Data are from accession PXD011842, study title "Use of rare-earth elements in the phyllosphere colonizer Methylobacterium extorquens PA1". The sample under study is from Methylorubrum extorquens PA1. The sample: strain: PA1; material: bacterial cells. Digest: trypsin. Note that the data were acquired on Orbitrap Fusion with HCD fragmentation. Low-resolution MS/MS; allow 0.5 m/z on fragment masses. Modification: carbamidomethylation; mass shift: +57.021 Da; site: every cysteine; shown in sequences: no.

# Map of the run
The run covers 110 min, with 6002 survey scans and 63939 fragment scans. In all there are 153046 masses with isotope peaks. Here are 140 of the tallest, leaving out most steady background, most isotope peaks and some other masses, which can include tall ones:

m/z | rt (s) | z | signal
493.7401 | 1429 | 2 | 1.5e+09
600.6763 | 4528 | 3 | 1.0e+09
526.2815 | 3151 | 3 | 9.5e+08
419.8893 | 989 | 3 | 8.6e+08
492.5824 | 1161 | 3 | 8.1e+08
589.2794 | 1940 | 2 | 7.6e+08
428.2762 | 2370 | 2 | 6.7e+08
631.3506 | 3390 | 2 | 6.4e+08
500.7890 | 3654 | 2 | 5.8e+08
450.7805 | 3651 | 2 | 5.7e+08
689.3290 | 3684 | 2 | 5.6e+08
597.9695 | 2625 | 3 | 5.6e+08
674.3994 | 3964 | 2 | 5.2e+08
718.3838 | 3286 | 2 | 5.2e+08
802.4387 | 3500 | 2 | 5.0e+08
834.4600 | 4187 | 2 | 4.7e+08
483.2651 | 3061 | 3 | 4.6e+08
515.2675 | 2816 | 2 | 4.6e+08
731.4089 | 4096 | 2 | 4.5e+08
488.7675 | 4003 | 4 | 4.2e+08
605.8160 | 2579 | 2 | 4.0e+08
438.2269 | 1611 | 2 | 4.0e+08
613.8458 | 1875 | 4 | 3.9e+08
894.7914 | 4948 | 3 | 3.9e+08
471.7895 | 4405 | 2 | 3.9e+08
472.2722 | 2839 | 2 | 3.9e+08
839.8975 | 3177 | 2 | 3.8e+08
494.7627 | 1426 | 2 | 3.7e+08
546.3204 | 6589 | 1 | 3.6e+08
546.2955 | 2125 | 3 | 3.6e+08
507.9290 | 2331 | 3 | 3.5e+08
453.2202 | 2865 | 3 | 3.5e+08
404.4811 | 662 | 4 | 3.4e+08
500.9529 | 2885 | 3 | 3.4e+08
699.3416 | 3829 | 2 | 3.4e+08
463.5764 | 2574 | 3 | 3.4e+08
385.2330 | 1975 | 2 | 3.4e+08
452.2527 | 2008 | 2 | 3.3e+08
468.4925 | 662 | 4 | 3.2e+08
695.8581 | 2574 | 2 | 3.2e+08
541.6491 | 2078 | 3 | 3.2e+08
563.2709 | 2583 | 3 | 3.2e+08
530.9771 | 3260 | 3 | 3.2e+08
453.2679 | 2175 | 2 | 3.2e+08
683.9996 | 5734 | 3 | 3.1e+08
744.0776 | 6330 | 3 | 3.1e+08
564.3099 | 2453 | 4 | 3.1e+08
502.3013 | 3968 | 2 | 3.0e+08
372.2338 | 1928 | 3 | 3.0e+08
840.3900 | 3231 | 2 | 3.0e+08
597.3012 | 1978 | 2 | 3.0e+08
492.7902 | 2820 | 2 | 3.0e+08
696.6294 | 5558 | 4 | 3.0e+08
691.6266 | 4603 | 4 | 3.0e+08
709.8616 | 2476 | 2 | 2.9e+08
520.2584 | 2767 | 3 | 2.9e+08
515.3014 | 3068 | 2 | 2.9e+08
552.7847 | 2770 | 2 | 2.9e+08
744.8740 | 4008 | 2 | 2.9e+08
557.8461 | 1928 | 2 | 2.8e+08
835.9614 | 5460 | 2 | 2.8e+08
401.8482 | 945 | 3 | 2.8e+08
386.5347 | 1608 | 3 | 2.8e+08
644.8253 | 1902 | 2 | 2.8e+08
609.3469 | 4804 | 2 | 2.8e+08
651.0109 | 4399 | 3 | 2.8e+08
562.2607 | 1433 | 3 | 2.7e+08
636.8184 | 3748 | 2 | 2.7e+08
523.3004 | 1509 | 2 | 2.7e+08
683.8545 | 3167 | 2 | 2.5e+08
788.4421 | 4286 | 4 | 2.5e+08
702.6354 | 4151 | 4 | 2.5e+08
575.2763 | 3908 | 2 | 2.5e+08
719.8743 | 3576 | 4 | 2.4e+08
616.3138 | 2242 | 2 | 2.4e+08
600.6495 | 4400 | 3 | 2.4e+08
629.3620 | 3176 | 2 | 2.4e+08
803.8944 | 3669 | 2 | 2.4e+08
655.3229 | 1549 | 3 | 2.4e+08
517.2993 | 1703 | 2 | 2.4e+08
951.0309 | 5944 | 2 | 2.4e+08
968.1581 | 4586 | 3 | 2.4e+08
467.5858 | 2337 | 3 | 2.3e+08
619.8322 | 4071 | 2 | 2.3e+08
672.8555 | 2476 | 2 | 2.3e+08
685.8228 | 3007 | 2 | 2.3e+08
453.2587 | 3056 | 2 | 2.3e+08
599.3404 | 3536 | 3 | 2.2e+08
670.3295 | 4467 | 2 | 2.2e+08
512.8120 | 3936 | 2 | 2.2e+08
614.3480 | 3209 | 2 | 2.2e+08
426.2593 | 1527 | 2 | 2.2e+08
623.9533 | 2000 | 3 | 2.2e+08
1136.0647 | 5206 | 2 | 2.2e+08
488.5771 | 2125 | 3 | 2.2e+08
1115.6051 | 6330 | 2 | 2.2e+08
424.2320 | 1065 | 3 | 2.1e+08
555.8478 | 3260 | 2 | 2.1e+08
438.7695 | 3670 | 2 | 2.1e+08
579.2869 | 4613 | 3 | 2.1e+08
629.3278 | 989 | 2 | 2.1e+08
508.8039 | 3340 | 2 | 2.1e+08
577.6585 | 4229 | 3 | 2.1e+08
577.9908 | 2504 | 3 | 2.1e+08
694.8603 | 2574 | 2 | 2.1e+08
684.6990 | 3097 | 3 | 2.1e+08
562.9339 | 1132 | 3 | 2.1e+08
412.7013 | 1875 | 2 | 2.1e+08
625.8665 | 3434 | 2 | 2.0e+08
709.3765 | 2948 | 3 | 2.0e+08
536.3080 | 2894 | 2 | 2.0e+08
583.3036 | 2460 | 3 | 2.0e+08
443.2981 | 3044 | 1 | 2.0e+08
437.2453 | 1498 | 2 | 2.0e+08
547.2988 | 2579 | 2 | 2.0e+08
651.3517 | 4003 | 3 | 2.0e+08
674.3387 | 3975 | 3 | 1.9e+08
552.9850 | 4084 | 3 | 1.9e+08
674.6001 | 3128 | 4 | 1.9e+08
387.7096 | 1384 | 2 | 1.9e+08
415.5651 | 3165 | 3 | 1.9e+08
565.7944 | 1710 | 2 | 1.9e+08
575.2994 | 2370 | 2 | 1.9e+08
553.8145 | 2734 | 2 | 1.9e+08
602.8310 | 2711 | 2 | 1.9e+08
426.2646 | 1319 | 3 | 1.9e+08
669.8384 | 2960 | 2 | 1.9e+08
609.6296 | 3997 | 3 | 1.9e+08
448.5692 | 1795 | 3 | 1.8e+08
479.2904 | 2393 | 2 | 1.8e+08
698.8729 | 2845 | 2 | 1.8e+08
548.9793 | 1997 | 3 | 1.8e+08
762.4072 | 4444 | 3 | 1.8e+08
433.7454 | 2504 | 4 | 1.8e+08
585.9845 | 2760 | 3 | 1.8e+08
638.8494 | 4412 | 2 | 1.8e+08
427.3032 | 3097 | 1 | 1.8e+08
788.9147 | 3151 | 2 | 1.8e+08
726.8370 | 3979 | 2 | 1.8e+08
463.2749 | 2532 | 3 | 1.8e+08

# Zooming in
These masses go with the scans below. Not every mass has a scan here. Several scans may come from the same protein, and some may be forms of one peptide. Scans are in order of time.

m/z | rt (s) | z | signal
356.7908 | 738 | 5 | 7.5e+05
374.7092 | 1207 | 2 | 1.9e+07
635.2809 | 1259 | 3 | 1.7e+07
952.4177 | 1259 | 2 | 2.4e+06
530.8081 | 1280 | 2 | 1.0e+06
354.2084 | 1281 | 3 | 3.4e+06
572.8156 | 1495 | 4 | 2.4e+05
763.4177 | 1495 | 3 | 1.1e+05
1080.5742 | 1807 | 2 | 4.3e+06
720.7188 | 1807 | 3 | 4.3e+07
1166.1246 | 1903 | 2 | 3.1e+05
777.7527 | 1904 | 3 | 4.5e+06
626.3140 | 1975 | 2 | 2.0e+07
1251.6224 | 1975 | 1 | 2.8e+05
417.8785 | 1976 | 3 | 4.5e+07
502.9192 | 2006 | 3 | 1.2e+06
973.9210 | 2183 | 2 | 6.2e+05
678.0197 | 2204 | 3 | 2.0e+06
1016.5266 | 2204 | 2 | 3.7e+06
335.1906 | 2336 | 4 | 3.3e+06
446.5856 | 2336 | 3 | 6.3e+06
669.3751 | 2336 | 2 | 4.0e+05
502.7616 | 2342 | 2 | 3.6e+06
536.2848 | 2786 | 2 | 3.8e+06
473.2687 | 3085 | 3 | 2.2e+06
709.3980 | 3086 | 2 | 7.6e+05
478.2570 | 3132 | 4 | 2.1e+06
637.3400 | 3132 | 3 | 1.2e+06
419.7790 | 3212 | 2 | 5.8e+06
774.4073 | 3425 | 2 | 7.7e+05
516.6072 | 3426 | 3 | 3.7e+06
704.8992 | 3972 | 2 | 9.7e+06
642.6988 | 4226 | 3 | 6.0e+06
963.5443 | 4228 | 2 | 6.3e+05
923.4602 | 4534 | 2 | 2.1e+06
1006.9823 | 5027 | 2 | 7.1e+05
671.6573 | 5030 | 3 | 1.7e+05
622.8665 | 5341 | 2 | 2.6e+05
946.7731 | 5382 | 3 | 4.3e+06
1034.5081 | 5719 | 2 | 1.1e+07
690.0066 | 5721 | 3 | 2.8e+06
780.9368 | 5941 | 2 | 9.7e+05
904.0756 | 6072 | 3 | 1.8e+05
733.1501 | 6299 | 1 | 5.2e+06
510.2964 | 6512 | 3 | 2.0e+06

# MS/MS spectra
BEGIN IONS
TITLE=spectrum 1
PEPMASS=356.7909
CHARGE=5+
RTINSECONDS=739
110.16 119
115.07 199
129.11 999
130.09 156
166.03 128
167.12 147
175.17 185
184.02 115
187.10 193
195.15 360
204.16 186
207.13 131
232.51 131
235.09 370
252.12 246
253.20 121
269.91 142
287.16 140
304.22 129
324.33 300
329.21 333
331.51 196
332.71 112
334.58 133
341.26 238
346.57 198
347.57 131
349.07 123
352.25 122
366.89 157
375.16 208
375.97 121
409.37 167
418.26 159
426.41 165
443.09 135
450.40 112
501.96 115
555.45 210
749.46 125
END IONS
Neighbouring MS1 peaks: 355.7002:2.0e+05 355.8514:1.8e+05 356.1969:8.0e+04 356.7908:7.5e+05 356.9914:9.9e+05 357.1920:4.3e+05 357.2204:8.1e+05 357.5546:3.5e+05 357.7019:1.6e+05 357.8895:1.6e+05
Top hit: unidentified

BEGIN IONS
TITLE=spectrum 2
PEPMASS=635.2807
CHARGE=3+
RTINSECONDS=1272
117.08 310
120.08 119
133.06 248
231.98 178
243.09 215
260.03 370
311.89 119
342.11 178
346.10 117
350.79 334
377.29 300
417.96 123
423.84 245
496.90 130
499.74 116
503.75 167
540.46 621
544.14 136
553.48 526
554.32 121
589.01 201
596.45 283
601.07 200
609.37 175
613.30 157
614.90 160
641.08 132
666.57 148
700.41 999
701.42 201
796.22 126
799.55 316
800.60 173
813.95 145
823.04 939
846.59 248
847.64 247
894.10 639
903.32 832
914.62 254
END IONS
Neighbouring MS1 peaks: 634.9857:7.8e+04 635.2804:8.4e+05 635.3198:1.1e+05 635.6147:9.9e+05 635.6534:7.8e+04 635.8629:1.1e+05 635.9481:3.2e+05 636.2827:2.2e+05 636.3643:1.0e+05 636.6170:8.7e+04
Top hit: VCGKDQGSGTDVCYTTR (prob. 0.90)
From: Invasion-associated locus B family protein (BK022_24090, A0A1S1P127, Methylorubrum extorquens)
Fragment assignments: y3 377.29, y4 540.46, y5 700.41, y5++ 350.79, y6 799.55, y7 914.62, y15++ 823.04, y16++ 903.32, b2 260.03, b11++ 553.48, y5 M+1 701.42, y6 M+1 800.60

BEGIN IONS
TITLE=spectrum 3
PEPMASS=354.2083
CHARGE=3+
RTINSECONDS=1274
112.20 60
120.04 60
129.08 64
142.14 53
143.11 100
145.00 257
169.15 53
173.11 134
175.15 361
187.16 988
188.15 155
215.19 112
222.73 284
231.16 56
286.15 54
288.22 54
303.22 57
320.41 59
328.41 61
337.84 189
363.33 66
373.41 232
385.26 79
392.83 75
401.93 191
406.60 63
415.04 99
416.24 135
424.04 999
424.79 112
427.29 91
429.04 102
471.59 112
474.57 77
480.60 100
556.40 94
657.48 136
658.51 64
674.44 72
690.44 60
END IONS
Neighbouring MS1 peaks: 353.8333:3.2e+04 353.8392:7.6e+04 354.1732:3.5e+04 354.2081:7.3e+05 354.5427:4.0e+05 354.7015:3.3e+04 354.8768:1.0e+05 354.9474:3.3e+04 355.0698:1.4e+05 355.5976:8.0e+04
Top hit: TLTATEIRR (prob. 0.99)
From: MucR family transcriptional regulator (KEC54_00640, A0AAX3WF34, Methylorubrum extorquens)
Fragment assignments: y1 175.15, y3++ 222.73, y5 674.44, y5++ 337.84, y6++ 373.41, y7++ 424.04, y8++ 480.60, b2 215.19, y3-NH3 427.29, y4-NH3 556.40, a2 187.16, a3 288.22

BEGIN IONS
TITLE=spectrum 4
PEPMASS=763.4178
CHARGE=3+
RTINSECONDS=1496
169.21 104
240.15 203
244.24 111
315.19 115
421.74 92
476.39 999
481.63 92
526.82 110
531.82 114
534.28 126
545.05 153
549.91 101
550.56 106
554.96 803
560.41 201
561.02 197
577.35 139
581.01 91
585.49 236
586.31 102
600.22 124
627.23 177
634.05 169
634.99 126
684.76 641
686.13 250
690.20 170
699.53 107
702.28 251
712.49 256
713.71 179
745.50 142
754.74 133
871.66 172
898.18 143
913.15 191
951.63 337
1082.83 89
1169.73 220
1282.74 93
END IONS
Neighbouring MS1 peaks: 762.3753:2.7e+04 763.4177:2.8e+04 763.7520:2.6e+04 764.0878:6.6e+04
Top hit: KKLEQQGSAGAAPAPAAPAASAAPK (prob. 0.90)
From: Invasion-associated locus B family protein (BK022_24090, A0A1S1P127, Methylorubrum extorquens)
Fragment assignments: y2 244.24, y3 315.19, y8 712.49, y11 951.63, y11++ 476.39, y13++ 560.41, b11++ 549.91, b12 1169.73, b12++ 585.49, b13++ 634.05, b2-NH3 240.15, a8 871.66

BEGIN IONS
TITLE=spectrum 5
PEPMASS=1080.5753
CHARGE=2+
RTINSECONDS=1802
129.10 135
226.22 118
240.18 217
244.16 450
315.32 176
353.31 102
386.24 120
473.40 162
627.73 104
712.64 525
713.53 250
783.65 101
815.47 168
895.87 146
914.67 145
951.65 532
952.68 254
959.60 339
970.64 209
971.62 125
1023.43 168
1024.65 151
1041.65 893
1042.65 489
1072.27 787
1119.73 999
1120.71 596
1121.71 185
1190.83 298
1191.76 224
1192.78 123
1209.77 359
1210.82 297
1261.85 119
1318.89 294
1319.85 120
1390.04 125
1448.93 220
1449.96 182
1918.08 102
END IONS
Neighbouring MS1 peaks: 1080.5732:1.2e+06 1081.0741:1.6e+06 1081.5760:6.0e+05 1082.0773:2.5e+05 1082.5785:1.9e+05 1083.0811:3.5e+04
Compared with scan 4, the neutral mass is about 128.10 Da lighter. Shared peaks include scan 4's y2, y3, y8 and y11. Moved by the same mass: that scan's b12 to 1041.65 (b11 here).
Top hit: KLEQQGSAGAAPAPAAPAASAAPK (prob. 0.99)
From: Invasion-associated locus B family protein (BK022_24090, A0A1S1P127, Methylorubrum extorquens)
Fragment assignments: y2 244.16, y3 315.32, y4 386.24, y5 473.40, y8 712.64, y9 783.65, y11 951.65, y13 1119.73, y14 1190.83, y15 1261.85, y16 1318.89, y17 1390.04, y21++ 895.87, b10 970.64, b11 1041.65, b13 1209.77, b16 1448.93, y2-H2O 226.22, b3-H2O 353.31, y8 M+1 713.53, b10 M+1 971.62, b11 M+1 1042.65, y13 M+1 1120.71, b13 M+1 1210.82, y16 M+1 1319.85, b16 M+1 1449.96

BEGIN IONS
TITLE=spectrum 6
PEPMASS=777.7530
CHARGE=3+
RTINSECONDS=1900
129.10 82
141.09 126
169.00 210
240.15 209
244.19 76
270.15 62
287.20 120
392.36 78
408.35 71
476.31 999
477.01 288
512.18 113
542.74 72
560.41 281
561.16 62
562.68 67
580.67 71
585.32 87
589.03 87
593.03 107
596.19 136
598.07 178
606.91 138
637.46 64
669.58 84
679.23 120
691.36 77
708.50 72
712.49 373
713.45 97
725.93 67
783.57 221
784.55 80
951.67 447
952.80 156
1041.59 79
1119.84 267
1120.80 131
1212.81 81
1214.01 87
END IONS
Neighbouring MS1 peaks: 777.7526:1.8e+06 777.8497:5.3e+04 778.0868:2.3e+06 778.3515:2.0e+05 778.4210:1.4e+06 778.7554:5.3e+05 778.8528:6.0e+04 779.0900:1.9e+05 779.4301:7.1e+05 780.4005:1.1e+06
Top hit: no reliable match

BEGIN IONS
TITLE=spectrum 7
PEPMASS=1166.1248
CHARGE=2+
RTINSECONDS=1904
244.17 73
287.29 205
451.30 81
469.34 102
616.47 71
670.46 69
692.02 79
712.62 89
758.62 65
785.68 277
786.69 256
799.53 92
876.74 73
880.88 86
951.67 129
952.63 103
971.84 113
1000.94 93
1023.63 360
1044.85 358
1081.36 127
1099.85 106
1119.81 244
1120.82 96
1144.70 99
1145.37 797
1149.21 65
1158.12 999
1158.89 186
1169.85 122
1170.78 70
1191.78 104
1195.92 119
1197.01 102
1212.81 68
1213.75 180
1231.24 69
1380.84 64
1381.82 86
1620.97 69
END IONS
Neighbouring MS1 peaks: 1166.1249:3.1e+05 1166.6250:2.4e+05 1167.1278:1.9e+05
Top hit: no peptide assigned

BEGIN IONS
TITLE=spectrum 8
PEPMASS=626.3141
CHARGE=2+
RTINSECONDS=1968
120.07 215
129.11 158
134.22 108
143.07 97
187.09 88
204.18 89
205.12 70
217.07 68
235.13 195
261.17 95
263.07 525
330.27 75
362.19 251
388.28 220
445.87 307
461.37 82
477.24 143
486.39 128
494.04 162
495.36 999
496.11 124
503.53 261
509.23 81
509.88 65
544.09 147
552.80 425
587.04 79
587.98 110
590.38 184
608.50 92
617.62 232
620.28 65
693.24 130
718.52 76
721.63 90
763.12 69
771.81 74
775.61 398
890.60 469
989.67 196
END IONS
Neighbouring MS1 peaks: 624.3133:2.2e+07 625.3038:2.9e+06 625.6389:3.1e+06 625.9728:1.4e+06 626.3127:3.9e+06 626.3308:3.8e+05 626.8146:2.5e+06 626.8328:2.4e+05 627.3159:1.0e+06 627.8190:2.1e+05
Top hit: FDVDGKEVTGGK (prob. 0.99)
From: Invasion-associated locus B family protein (BK022_24090, A0A1S1P127, Methylorubrum extorquens)
Fragment assignments: y2 204.18, y3 261.17, y5 461.37, y6 590.38, y7 718.52, y8 775.61, y8++ 388.28, y9 890.60, y10 989.67, y10++ 495.36, y11++ 552.80, b2 263.07, b4 477.24, y1-H2O 129.11, y2-NH3 187.09, y10-H2O++ 486.39, a2 235.13, b3 or y4 362.19, y9++ or b8++ 445.87, p-H2O++ 617.62

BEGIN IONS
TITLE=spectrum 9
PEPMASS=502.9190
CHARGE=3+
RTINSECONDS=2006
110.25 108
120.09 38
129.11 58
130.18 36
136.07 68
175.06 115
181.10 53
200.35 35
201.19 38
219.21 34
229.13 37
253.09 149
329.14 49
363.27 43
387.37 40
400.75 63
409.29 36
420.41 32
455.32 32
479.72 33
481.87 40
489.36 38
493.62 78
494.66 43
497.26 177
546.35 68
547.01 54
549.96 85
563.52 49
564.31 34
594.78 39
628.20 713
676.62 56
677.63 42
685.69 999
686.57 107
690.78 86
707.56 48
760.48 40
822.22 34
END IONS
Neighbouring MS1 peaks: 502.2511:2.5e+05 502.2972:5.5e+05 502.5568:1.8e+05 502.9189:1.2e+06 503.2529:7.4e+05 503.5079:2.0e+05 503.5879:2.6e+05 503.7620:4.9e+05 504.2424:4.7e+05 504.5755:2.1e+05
Top hit: HDYIRDGGAIYAR (prob. 0.99)
From: Precorrin-8X methylmutase (Precorrin isomerase) (HBA synthase) (cobH, A0A2N9AV27, Methylorubrum extorquens)
Fragment assignments: y1 175.06, y3 409.29, y7 707.56, y10++ 546.35, y11++ 628.20, y12++ 685.69, b2 253.09, b6++ 400.75, b10++ 549.96, p-H2O+++ 497.26, imm(H) 110.25, imm(Y) 136.07

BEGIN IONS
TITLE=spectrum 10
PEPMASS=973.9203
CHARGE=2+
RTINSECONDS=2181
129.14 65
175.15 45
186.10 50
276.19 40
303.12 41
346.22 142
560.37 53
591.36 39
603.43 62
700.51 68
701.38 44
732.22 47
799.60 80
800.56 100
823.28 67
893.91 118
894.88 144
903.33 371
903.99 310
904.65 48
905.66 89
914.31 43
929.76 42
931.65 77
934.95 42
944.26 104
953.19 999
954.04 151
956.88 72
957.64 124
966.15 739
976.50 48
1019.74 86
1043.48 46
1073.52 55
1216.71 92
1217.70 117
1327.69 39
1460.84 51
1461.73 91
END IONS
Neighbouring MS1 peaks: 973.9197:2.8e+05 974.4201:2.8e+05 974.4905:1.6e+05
Compared with scan 2, this peptide measures about 43.01 Da heavier. The peaks in common include scan 2's y5, y6, y15++ and y16++. Shifted by that mass: that scan's b2 to 303.12.
Top hit: [Carbamyl]-VCGKDQGSGTDVCYTTR (prob. 0.85)
From: Invasion-associated locus B family protein (BK022_24090, A0A1S1P127, Methylorubrum extorquens)
Fragment assignments: y1 175.15, y2 276.19, y5 700.51, y6 799.60, y11 1216.71, y15++ 823.28, y16++ 903.33, b2 303.12, b5 603.43, y12-NH3 1327.69, y16-H2O++ 893.91, a9 904.65

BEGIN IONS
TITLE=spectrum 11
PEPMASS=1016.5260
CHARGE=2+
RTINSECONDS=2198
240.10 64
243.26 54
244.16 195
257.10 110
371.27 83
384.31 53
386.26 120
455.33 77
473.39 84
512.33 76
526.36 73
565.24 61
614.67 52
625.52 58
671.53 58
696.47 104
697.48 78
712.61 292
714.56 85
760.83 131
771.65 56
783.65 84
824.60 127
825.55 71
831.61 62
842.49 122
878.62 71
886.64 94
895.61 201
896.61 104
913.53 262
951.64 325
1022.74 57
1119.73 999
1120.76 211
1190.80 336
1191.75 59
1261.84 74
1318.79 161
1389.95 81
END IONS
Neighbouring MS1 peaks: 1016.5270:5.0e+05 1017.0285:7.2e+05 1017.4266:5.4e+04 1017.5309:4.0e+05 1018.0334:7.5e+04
Compared with scan 5, this peptide measures about 128.10 Da lighter. Recurring here: that scan's y8, y9, y11, y13, y14, y15, y16 and y17. Shifted by that mass, divided by the ion's charge: scan 5's b10 to 842.49 (b9 here), b11 to 913.53 (b10 here), y21++ to 831.61 (y20++ here).
Top hit: LEQQGSAGAAPAPAAPAASAAPK (prob. 0.99)
From: Invasion-associated locus B family protein (BK022_24090, A0A1S1P127, Methylorubrum extorquens)
Fragment assignments: y2 244.16, y4 386.26, y5 473.39, y8 712.61, y9 783.65, y11 951.64, y12 1022.74, y13 1119.73, y14 1190.80, y15 1261.84, y16 1318.79, y17 1389.95, y20++ 831.61, b2 243.26, b3 371.27, b7 714.56, b8 771.65, b9 842.49, b10 913.53, y5-H2O 455.33, y6-H2O 526.36, y21-H2O++ 886.64, b6-H2O 625.52, b7-H2O 696.47, b9-H2O 824.60, b10-H2O or y21++ 895.61, y13 M+1 1120.76, y14 M+1 1191.75

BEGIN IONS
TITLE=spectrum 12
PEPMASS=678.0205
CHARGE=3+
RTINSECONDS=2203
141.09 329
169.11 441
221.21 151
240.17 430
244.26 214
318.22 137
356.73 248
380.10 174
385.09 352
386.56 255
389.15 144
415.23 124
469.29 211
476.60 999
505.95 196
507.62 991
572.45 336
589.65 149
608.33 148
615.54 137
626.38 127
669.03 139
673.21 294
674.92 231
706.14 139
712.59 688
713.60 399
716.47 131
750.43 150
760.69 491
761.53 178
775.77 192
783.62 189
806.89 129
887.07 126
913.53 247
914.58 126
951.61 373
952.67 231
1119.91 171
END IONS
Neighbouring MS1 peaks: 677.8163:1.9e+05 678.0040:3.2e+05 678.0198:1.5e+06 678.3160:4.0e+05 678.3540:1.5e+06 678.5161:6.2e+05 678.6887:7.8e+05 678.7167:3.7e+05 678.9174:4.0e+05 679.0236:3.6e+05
Same neutral mass as scan 11, in a different charge state and at about the same time. Recurring here: that scan's b10, y2, y8, y9, y11 and y13.
Top hit: LEQQGSAGAAPAPAAPAASAAPK (prob. 0.90)
From: Invasion-associated locus B family protein (BK022_24090, A0A1S1P127, Methylorubrum extorquens)
Fragment assignments: y2 244.26, y7 615.54, y8 712.59, y9 783.62, y11 951.61, y11++ 476.60, y13 1119.91, b10 913.53, b11++ 505.95, b6-NH3 626.38, y4 or b8++ 386.56, y8 M+1 713.60, b10 M+1 914.58, y11 M+1 952.67

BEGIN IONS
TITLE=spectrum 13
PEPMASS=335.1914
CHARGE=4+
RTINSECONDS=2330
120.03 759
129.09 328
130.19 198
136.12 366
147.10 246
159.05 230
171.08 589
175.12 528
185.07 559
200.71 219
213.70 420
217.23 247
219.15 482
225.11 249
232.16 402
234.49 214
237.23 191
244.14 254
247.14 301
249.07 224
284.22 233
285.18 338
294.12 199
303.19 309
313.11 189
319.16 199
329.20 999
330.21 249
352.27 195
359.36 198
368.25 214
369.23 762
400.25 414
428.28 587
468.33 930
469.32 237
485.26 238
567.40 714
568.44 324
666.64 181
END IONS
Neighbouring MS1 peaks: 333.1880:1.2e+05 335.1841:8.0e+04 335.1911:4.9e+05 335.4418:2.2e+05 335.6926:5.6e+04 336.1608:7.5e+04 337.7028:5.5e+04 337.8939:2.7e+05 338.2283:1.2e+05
Top hit: DGRVPFVVVHGR (prob. 0.99)
From: Precorrin-8X methylmutase (Precorrin isomerase) (HBA synthase) (cobH, A0A2N9AV27, Methylorubrum extorquens)
Fragment assignments: y1 175.12, y2 232.16, y3 369.23, y4 468.33, y5 567.40, y5++ 284.22, b3 329.20, b4 428.28, b9++ 485.26, y3-NH3 352.27, imm(F) 120.03, y4 M+1 469.32, y5 M+1 568.44

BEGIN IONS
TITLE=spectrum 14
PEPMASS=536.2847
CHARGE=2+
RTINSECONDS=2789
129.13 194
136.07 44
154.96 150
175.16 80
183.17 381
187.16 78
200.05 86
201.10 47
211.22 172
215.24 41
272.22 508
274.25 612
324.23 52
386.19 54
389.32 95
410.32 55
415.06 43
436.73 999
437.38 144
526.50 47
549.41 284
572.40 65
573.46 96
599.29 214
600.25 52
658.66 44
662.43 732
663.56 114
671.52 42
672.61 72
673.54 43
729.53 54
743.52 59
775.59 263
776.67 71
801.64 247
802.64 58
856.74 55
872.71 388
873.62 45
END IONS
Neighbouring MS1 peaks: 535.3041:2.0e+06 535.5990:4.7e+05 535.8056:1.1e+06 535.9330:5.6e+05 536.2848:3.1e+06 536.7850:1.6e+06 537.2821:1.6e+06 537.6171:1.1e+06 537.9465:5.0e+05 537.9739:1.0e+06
Top hit: AGAPILCDVR (prob. 0.99)
From: Precorrin-8X methylmutase (Precorrin isomerase) (HBA synthase) (cobH, A0A2N9AV27, Methylorubrum extorquens)
Fragment assignments: y1 175.16, y2 274.25, y3 389.32, y4 549.41, y5 662.43, y6 775.59, y7 872.71, y7++ 436.73, b2 129.13, b3 200.05, b5 410.32, y5 M+1 663.56, y6 M+1 776.67, y7 M+1 873.62

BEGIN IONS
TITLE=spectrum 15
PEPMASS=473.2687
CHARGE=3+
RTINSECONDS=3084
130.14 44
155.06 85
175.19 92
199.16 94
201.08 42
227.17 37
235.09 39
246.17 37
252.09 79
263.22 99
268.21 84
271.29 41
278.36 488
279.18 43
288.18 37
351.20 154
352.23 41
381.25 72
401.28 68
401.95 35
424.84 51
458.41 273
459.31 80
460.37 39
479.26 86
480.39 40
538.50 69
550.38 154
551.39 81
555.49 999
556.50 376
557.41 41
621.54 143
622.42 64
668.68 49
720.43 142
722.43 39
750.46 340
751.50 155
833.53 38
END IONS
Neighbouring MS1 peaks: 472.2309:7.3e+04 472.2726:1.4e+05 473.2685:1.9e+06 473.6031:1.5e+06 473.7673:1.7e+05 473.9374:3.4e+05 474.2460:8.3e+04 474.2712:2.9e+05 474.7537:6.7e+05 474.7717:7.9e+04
Top hit: NHVQAAELPGLLR (prob. 0.99)
From: a variant or close relative of MucR family transcriptional regulator (KEC54_00640, A0AAX3WF34, Methylorubrum extorquens)
Fragment assignments: y1 175.19, y2 288.18, y3 401.28, y4 458.41, y5 555.49, y5++ 278.36, y6 668.68, b2 252.09, b3 351.20, b4 479.26, b5 550.38, b6 621.54, b7 750.46, y2-NH3 271.29, y5-NH3 538.50, b2-NH3 235.09, b3 M+1 352.23, y4 M+1 459.31, y5 M+1 556.50, b7 M+1 751.50

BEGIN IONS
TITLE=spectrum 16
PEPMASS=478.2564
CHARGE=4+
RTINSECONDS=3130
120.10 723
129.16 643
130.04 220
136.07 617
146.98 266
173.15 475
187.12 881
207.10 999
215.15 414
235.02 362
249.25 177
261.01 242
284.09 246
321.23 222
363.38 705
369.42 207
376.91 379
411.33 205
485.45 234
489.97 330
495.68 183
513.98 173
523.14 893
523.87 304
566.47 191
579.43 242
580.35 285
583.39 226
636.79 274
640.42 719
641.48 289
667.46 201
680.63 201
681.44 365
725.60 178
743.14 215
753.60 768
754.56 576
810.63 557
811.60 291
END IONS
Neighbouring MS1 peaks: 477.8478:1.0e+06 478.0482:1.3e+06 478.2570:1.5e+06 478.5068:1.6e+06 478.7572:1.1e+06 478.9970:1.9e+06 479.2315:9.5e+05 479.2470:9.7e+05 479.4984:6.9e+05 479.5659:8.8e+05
Top hit: SIRPEGLISFEDGKAYK (prob. 0.98)
From: MucR family transcriptional regulator (KEC54_00640, A0AAX3WF34, Methylorubrum extorquens)
Fragment assignments: y5 566.47, y6 681.44, y7 810.63, y9++ 523.14, y10++ 579.43, b5 583.39, b6 640.42, b7 753.60, y1-H2O 129.16, y9-H2O++ 513.98, a2 173.15, a7 725.60, imm(F) 120.10, imm(Y) 136.07, b6 M+1 641.48, y7 M+1 811.60

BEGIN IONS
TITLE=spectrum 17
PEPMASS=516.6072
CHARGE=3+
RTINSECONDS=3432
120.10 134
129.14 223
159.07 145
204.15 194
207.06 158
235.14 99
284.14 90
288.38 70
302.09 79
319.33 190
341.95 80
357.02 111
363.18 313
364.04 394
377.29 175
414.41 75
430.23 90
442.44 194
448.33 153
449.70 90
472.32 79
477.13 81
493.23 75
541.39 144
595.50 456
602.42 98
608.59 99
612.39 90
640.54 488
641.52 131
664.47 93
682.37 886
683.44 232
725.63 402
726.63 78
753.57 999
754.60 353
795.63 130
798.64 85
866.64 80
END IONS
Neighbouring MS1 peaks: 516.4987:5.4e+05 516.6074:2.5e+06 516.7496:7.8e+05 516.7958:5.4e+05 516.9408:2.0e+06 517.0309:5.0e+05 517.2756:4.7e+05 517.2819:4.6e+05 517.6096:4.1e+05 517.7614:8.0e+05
Relative to scan 16, the neutral mass is about 362.20 Da lighter. Recurring here: that scan's b6 and b7. Moved by the same mass, divided by the ion's charge: that scan's y5 to 204.15 (y2 here), y6 to 319.33 (y3 here), y7 to 448.33 (y4 here), y9++ to 341.95 (y6++ here).
Top hit: SIRPEGLISFEDGK (prob. 0.99)
From: MucR family transcriptional regulator (KEC54_00640, A0AAX3WF34, Methylorubrum extorquens)
Fragment assignments: y2 204.15, y3 319.33, y4 448.33, y5 595.50, y6 682.37, y6++ 341.95, y7 795.63, b6 640.54, b7 753.57, b7++ 377.29, b8 866.64, y1-H2O 129.14, y3-NH3 302.09, y4-H2O 430.23, a6 612.39, imm(F) 120.10, b6 M+1 641.52, y6 M+1 683.44, b7 M+1 754.60

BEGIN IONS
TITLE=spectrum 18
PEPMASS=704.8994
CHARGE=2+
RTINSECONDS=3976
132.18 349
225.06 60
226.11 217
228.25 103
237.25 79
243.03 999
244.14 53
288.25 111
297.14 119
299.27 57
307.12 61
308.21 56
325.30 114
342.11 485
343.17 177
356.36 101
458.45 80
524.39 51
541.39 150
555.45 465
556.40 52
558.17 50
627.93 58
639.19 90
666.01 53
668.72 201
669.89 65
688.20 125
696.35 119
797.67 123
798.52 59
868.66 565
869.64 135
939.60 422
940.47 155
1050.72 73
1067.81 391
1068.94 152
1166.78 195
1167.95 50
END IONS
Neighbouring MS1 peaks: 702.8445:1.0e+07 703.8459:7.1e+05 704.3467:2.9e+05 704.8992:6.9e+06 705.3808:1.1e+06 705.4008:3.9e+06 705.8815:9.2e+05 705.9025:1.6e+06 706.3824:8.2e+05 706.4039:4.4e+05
Top hit: NQVQAAELPGLLR (prob. 0.99)
From: MucR family transcriptional regulator (KEC54_00640, A0AAX3WF34, Methylorubrum extorquens)
Fragment assignments: y2 288.25, y4 458.45, y5 555.45, y6 668.72, y7 797.67, y8 868.66, y9 939.60, y10 1067.81, y11 1166.78, b2 243.03, b3 342.11, b5 541.39, y10-NH3 1050.72, y12-H2O++ 639.19, b2-H2O 225.06, b2-NH3 226.11, b3-NH3 325.30, b5-NH3 524.39, y5 M+1 556.40, y6 M+1 669.89, y7 M+1 798.52, y8 M+1 869.64, y9 M+1 940.47, y10 M+1 1068.94, y11 M+1 1167.95

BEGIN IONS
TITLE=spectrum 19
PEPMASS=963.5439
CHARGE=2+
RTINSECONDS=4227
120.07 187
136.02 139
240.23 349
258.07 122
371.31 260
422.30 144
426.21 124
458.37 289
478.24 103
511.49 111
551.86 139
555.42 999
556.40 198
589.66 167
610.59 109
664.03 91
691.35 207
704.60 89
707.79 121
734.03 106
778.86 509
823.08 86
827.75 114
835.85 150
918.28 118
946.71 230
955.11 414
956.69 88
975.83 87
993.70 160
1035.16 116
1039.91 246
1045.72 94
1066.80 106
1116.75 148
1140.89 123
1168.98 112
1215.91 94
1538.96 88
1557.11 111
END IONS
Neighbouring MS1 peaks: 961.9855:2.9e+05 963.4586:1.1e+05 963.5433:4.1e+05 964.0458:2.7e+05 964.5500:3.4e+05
Top hit: EKLPGSVVAVGNAPTALFR (prob. 0.90)
From: Precorrin-8X methylmutase (Precorrin isomerase) (HBA synthase) (cobH, A0A2N9AV27, Methylorubrum extorquens)
Fragment assignments: y6 704.60, y9 946.71, y10 1045.72, y11 1116.75, y12 1215.91, y16++ 778.86, b2 258.07, b3 371.31, y16-NH3 1538.96, b2-H2O 240.23, imm(F) 120.07

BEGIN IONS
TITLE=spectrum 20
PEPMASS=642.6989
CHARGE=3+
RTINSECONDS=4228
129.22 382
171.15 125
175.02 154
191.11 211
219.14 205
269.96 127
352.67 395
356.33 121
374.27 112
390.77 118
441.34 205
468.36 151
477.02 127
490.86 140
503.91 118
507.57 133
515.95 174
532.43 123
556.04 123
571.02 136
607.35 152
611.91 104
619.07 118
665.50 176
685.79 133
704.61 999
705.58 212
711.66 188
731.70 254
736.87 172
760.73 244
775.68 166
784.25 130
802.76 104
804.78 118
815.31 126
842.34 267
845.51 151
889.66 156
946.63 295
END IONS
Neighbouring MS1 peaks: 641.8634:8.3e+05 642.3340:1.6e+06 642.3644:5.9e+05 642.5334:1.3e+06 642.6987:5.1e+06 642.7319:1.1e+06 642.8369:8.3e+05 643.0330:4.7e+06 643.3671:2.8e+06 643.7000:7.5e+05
Top hit: EKLPGSVVAVGNAPTALFR (prob. 0.99)
From: Precorrin-8X methylmutase (Precorrin isomerase) (HBA synthase) (cobH, A0A2N9AV27, Methylorubrum extorquens)
Fragment assignments: y1 175.02, y5 607.35, y6 704.61, y6++ 352.67, y7 775.68, y8 889.66, y9 946.63, b4 468.36, b7++ 356.33, b9++ 441.34, b10++ 490.86, b13++ 611.91, y6 M+1 705.58

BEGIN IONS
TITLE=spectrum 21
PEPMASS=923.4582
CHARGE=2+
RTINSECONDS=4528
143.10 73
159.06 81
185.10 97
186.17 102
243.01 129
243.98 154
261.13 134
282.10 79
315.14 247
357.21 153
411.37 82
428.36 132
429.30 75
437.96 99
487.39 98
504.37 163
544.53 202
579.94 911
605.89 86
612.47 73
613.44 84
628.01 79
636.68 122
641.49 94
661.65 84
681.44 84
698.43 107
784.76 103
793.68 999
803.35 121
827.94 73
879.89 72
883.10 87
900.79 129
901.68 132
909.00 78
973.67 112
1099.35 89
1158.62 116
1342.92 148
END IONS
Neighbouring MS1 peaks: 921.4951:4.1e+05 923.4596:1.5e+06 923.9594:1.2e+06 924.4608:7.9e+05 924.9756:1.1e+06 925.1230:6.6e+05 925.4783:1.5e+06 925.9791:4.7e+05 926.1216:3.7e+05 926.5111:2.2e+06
Top hit: RGGSAMTAAAVNALANEIE (prob. 0.99)
From: Precorrin-8X methylmutase (Precorrin isomerase) (HBA synthase) (cobH, A0A2N9AV27, Methylorubrum extorquens)
Fragment assignments: y2 261.13, y4 504.37, b9 803.35, b10++ 437.96, b11 973.67, b12++ 544.53, b13 1158.62, b13++ 579.94, b14++ 636.68, b15 1342.92, b17++ 793.68, b5-H2O 411.37, a2 186.17, b11++ or y4-NH3 487.39

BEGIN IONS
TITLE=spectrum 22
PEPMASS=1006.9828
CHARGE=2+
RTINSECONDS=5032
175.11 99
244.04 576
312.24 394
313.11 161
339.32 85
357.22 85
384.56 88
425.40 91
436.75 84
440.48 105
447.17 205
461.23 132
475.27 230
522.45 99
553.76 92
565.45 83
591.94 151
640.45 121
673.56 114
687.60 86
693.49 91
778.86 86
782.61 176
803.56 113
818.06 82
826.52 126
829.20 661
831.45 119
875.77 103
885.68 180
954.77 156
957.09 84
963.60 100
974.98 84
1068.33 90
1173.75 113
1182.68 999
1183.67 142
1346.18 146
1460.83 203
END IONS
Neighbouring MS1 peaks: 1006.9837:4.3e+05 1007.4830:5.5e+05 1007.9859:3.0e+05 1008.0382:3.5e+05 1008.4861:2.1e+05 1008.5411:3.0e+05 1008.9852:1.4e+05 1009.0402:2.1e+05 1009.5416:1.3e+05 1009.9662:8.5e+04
Top hit: WGLPVDYPMTASAYSAQR (prob. 0.99)
From: MucR family transcriptional regulator (KEC54_00640, A0AAX3WF34, Methylorubrum extorquens)
Fragment assignments: y1 175.11, y4 461.23, y7 782.61, y9 954.77, y11 1182.68, y11++ 591.94, y12++ 673.56, y13 1460.83, y15++ 829.20, y16++ 885.68, b2 244.04, b3 357.22, b7 831.45, b3-H2O 339.32, a6 640.45, a7 803.56, y11 M+1 1183.67

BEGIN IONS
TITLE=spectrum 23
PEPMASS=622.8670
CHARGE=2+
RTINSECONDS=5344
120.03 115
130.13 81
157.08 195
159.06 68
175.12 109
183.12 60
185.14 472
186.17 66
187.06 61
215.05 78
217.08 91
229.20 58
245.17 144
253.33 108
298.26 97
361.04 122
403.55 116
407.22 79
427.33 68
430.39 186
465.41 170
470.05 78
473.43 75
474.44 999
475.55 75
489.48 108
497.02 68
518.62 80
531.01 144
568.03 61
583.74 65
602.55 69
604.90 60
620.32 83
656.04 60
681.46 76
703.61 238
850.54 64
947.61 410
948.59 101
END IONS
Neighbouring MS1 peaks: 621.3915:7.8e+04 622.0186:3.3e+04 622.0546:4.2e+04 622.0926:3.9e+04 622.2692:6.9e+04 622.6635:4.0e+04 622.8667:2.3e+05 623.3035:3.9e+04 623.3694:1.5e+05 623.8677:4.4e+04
Top hit: IALPFTGDLGLK (prob. 0.98)
From: AlgX/AlgJ SGNH hydrolase-like domain-containing protein (KEC54_12615, A0AAX3WL36, Methylorubrum extorquens)
Fragment assignments: y4 430.39, y6 602.55, y7 703.61, y8 850.54, y9 947.61, y9++ 474.44, y10++ 531.01, b2 185.14, b3 298.26, y1-NH3 130.13, y9-H2O++ 465.41, a2 157.08, imm(F) 120.03, y9 M+1 948.59

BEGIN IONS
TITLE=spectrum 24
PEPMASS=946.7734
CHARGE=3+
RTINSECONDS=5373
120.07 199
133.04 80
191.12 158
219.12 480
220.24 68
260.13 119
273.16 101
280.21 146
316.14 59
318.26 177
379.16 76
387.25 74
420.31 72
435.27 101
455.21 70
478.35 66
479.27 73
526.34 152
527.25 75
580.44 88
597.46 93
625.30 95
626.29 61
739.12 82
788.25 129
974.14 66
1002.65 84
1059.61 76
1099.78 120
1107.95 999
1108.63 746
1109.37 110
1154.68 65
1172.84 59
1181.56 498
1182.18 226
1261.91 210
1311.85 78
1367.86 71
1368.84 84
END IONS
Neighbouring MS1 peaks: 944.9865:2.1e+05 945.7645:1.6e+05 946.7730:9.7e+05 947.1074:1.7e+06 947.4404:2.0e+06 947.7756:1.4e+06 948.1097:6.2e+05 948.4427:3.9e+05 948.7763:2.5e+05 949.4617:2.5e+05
Top hit: FAVCFPNGCFAEAGGVSNELMTGFKK (prob. 0.90)
From: Invasion-associated locus B family protein (BK022_24090, A0A1S1P127, Methylorubrum extorquens)
Fragment assignments: y4 479.27, y5 580.44, y10 1154.68, y13 1367.86, y21++ 1107.95, y21+++ 739.12, b2 219.12, b3 318.26, b4 478.35, b5 625.30, a2 191.12, a5 597.46, imm(F) 120.07

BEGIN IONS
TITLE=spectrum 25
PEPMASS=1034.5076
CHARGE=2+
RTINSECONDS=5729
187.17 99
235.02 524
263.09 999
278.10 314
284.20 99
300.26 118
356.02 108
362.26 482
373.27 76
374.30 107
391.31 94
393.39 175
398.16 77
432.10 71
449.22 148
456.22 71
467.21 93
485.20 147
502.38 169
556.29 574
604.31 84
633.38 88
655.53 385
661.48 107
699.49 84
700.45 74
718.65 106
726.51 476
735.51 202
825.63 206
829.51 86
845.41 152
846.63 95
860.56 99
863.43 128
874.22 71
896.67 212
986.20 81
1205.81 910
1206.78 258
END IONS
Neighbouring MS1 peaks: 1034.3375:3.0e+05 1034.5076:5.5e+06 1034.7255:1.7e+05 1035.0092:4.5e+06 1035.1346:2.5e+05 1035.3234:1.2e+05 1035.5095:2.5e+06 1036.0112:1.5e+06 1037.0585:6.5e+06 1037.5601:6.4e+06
Top hit: DFVSDNGQPVLAVAVYDMK (prob. 0.99)
From: Invasion-associated locus B family protein (BK022_24090, A0A1S1P127, Methylorubrum extorquens)
Fragment assignments: y2 278.10, y3 393.39, y4 556.29, y5 655.53, y6 726.51, y7 825.63, y8 896.67, y11 1205.81, b2 263.09, b3 362.26, b4 449.22, b7 735.51, b8 863.43, b6-NH3 661.48, b8-H2O 845.41, a2 235.02, y11 M+1 1206.78

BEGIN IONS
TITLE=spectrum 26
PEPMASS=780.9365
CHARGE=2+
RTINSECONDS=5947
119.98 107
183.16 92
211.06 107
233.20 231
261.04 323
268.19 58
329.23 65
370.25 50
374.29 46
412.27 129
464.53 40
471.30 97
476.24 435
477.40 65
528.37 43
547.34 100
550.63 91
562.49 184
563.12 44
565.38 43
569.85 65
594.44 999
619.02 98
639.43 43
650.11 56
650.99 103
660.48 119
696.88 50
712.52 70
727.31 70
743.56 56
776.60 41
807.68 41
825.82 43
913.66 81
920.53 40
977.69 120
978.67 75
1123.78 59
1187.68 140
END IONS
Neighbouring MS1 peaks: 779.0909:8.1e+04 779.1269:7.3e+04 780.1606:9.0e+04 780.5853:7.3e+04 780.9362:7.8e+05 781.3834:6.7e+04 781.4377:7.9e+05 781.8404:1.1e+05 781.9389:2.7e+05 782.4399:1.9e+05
Top hit: FLLPLGLM[Oxidation]LAPGM[Oxidation]R (prob. 0.98)
From: Invasion-associated locus B family protein (BK022_24090, A0A1S1P127, Methylorubrum extorquens)
Fragment assignments: y4 476.24, y5 547.34, y6 660.48, y8 920.53, y9 977.69, y11 1187.68, y11++ 594.44, y12++ 650.99, b2 261.04, b3 374.29, b4 471.30, a2 233.20, y4 M+1 477.40, y9 M+1 978.67

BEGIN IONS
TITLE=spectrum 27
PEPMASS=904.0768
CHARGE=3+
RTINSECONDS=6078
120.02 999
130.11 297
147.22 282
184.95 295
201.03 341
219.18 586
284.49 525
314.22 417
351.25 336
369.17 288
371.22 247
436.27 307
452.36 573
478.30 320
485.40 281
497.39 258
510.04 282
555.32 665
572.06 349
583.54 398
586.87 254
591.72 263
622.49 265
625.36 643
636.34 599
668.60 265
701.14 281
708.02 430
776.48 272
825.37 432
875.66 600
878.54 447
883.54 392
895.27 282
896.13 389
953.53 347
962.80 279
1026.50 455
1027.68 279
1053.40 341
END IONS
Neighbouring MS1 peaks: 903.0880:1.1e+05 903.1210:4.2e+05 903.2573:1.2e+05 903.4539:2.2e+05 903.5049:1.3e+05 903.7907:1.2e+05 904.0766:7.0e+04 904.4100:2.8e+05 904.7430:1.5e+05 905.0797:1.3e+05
Relative to scan 24, this peptide measures about 128.09 Da lighter. The peaks in common include scan 24's b2, b4 and b5. Shifted by that mass: scan 24's y4 to 351.25 (y3 here), y5 to 452.36 (y4 here), y10 to 1026.50 (y9 here).
Top hit: FAVCFPNGCFAEAGGVSNELMTGFK (prob. 0.90)
From: Invasion-associated locus B family protein (BK022_24090, A0A1S1P127, Methylorubrum extorquens)
Fragment assignments: y1 147.22, y3 351.25, y4 452.36, y5 583.54, y7 825.37, y9 1026.50, b2 219.18, b4 478.30, b5 625.36, b9 1053.40, b12++ 701.14, y1-NH3 130.11, imm(F) 120.02, y9 M+1 1027.68

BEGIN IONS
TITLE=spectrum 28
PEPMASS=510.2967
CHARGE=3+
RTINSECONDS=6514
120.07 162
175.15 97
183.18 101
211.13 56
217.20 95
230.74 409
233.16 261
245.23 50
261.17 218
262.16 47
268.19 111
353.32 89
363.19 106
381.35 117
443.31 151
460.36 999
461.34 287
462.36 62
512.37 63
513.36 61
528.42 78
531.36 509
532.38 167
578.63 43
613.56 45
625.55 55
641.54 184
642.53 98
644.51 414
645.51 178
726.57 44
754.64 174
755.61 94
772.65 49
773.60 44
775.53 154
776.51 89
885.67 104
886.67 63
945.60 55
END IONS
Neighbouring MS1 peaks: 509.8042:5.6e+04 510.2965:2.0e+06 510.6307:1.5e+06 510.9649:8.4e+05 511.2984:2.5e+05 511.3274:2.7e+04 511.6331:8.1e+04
Against scan 26, the neutral mass is about 31.99 Da lighter. The peaks in common include that scan's b2. Shifted by that mass, divided by the ion's charge: that scan's y9 to 945.60, y11++ to 578.63.
Top hit: FLLPLGLMLAPGMR (prob. 0.99)
From: Invasion-associated locus B family protein (BK022_24090, A0A1S1P127, Methylorubrum extorquens)
Fragment assignments: y1 175.15, y3 363.19, y4 460.36, y4++ 230.74, y5 531.36, y6 644.51, y7 775.53, y9 945.60, y11++ 578.63, b2 261.17, b6 641.54, b7 754.64, b8 885.67, a6 613.56, y4-NH3 or b8++ 443.31, y4 M+1 461.34, y5 M+1 532.38, b6 M+1 642.53, y6 M+1 645.51, b7 M+1 755.61, y7 M+1 776.51, b8 M+1 886.67

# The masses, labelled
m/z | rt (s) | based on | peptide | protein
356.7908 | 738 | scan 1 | unlabelled | -
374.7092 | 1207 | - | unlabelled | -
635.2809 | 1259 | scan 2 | VCGKDQGSGTDVCYTTR | Invasion-associated locus B family protein (A0A1S1P127)
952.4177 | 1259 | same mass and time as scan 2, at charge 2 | VCGKDQGSGTDVCYTTR | Invasion-associated locus B family protein (A0A1S1P127)
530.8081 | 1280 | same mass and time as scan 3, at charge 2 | TLTATEIRR | MucR family transcriptional regulator (A0AAX3WF34)
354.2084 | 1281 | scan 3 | TLTATEIRR | MucR family transcriptional regulator (A0AAX3WF34)
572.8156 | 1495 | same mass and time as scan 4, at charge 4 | KKLEQQGSAGAAPAPAAPAASAAPK | Invasion-associated locus B family protein (A0A1S1P127)
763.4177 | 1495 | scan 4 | KKLEQQGSAGAAPAPAAPAASAAPK | Invasion-associated locus B family protein (A0A1S1P127)
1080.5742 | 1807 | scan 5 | KLEQQGSAGAAPAPAAPAASAAPK | Invasion-associated locus B family protein (A0A1S1P127)
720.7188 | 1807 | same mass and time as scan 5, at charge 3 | KLEQQGSAGAAPAPAAPAASAAPK | Invasion-associated locus B family protein (A0A1S1P127)
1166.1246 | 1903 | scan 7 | unlabelled | -
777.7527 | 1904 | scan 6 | unlabelled | -
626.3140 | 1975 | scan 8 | FDVDGKEVTGGK | Invasion-associated locus B family protein (A0A1S1P127)
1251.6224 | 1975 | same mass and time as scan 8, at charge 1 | FDVDGKEVTGGK | Invasion-associated locus B family protein (A0A1S1P127)
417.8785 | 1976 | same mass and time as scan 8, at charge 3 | FDVDGKEVTGGK | Invasion-associated locus B family protein (A0A1S1P127)
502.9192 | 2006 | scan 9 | HDYIRDGGAIYAR | cobH
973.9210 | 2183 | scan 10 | [Carbamyl]-VCGKDQGSGTDVCYTTR | Invasion-associated locus B family protein (A0A1S1P127)
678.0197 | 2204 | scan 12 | LEQQGSAGAAPAPAAPAASAAPK | Invasion-associated locus B family protein (A0A1S1P127)
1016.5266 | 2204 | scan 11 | LEQQGSAGAAPAPAAPAASAAPK | Invasion-associated locus B family protein (A0A1S1P127)
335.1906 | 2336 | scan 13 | DGRVPFVVVHGR | cobH
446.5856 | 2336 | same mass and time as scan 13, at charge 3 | DGRVPFVVVHGR | cobH
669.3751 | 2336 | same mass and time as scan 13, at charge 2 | DGRVPFVVVHGR | cobH
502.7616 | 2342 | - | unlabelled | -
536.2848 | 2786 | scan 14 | AGAPILCDVR | cobH
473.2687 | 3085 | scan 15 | NHVQAAELPGLLR | a variant or close relative of MucR family transcriptional regulator (A0AAX3WF34)
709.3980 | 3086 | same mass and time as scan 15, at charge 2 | NHVQAAELPGLLR | a variant or close relative of MucR family transcriptional regulator (A0AAX3WF34)
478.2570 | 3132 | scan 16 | SIRPEGLISFEDGKAYK | MucR family transcriptional regulator (A0AAX3WF34)
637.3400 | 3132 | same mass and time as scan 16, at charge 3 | SIRPEGLISFEDGKAYK | MucR family transcriptional regulator (A0AAX3WF34)
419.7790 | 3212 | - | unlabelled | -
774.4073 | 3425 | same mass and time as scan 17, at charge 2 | SIRPEGLISFEDGK | MucR family transcriptional regulator (A0AAX3WF34)
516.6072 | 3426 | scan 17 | SIRPEGLISFEDGK | MucR family transcriptional regulator (A0AAX3WF34)
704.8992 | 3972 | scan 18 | NQVQAAELPGLLR | MucR family transcriptional regulator (A0AAX3WF34)
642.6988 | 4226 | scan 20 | EKLPGSVVAVGNAPTALFR | cobH
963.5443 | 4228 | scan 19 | EKLPGSVVAVGNAPTALFR | cobH
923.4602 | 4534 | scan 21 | RGGSAMTAAAVNALANEIE | cobH
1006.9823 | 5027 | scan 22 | WGLPVDYPMTASAYSAQR | MucR family transcriptional regulator (A0AAX3WF34)
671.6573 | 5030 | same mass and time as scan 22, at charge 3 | WGLPVDYPMTASAYSAQR | MucR family transcriptional regulator (A0AAX3WF34)
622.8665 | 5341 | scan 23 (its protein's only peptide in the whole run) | IALPFTGDLGLK | AlgX/AlgJ SGNH hydrolase-like domain-containing protein (A0AAX3WL36) (rests on one peptide)
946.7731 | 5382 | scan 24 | FAVCFPNGCFAEAGGVSNELMTGFKK | Invasion-associated locus B family protein (A0A1S1P127)
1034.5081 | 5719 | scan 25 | DFVSDNGQPVLAVAVYDMK | Invasion-associated locus B family protein (A0A1S1P127)
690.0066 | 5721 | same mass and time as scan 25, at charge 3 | DFVSDNGQPVLAVAVYDMK | Invasion-associated locus B family protein (A0A1S1P127)
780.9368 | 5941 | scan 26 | FLLPLGLM[Oxidation]LAPGM[Oxidation]R | Invasion-associated locus B family protein (A0A1S1P127)
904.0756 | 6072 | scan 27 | FAVCFPNGCFAEAGGVSNELMTGFK | Invasion-associated locus B family protein (A0A1S1P127)
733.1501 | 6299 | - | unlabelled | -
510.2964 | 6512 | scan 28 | FLLPLGLMLAPGMR | Invasion-associated locus B family protein (A0A1S1P127)

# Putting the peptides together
- Scans 2, 4, 5, 8, 10, 11, 12, 24, 25, 26, 27 and 28: 9 peptides of Invasion-associated locus B family protein (BK022_24090, A0A1S1P127, Methylorubrum extorquens). These scans cover residues 85-120, 133-184 and 243-267 of its 267 residues.
- Scans 3, 15, 16, 17, 18 and 22: 6 peptides of MucR family transcriptional regulator (KEC54_00640, A0AAX3WF34, Methylorubrum extorquens) or of its close relatives.
- Scans 9, 13, 14, 19, 20 and 21: 5 peptides of Precorrin-8X methylmutase (Precorrin isomerase) (HBA synthase) (cobH, A0A2N9AV27, Methylorubrum extorquens). These scans cover residues 5-17, 71-80, 127-145 and 180-210 of its 210 residues.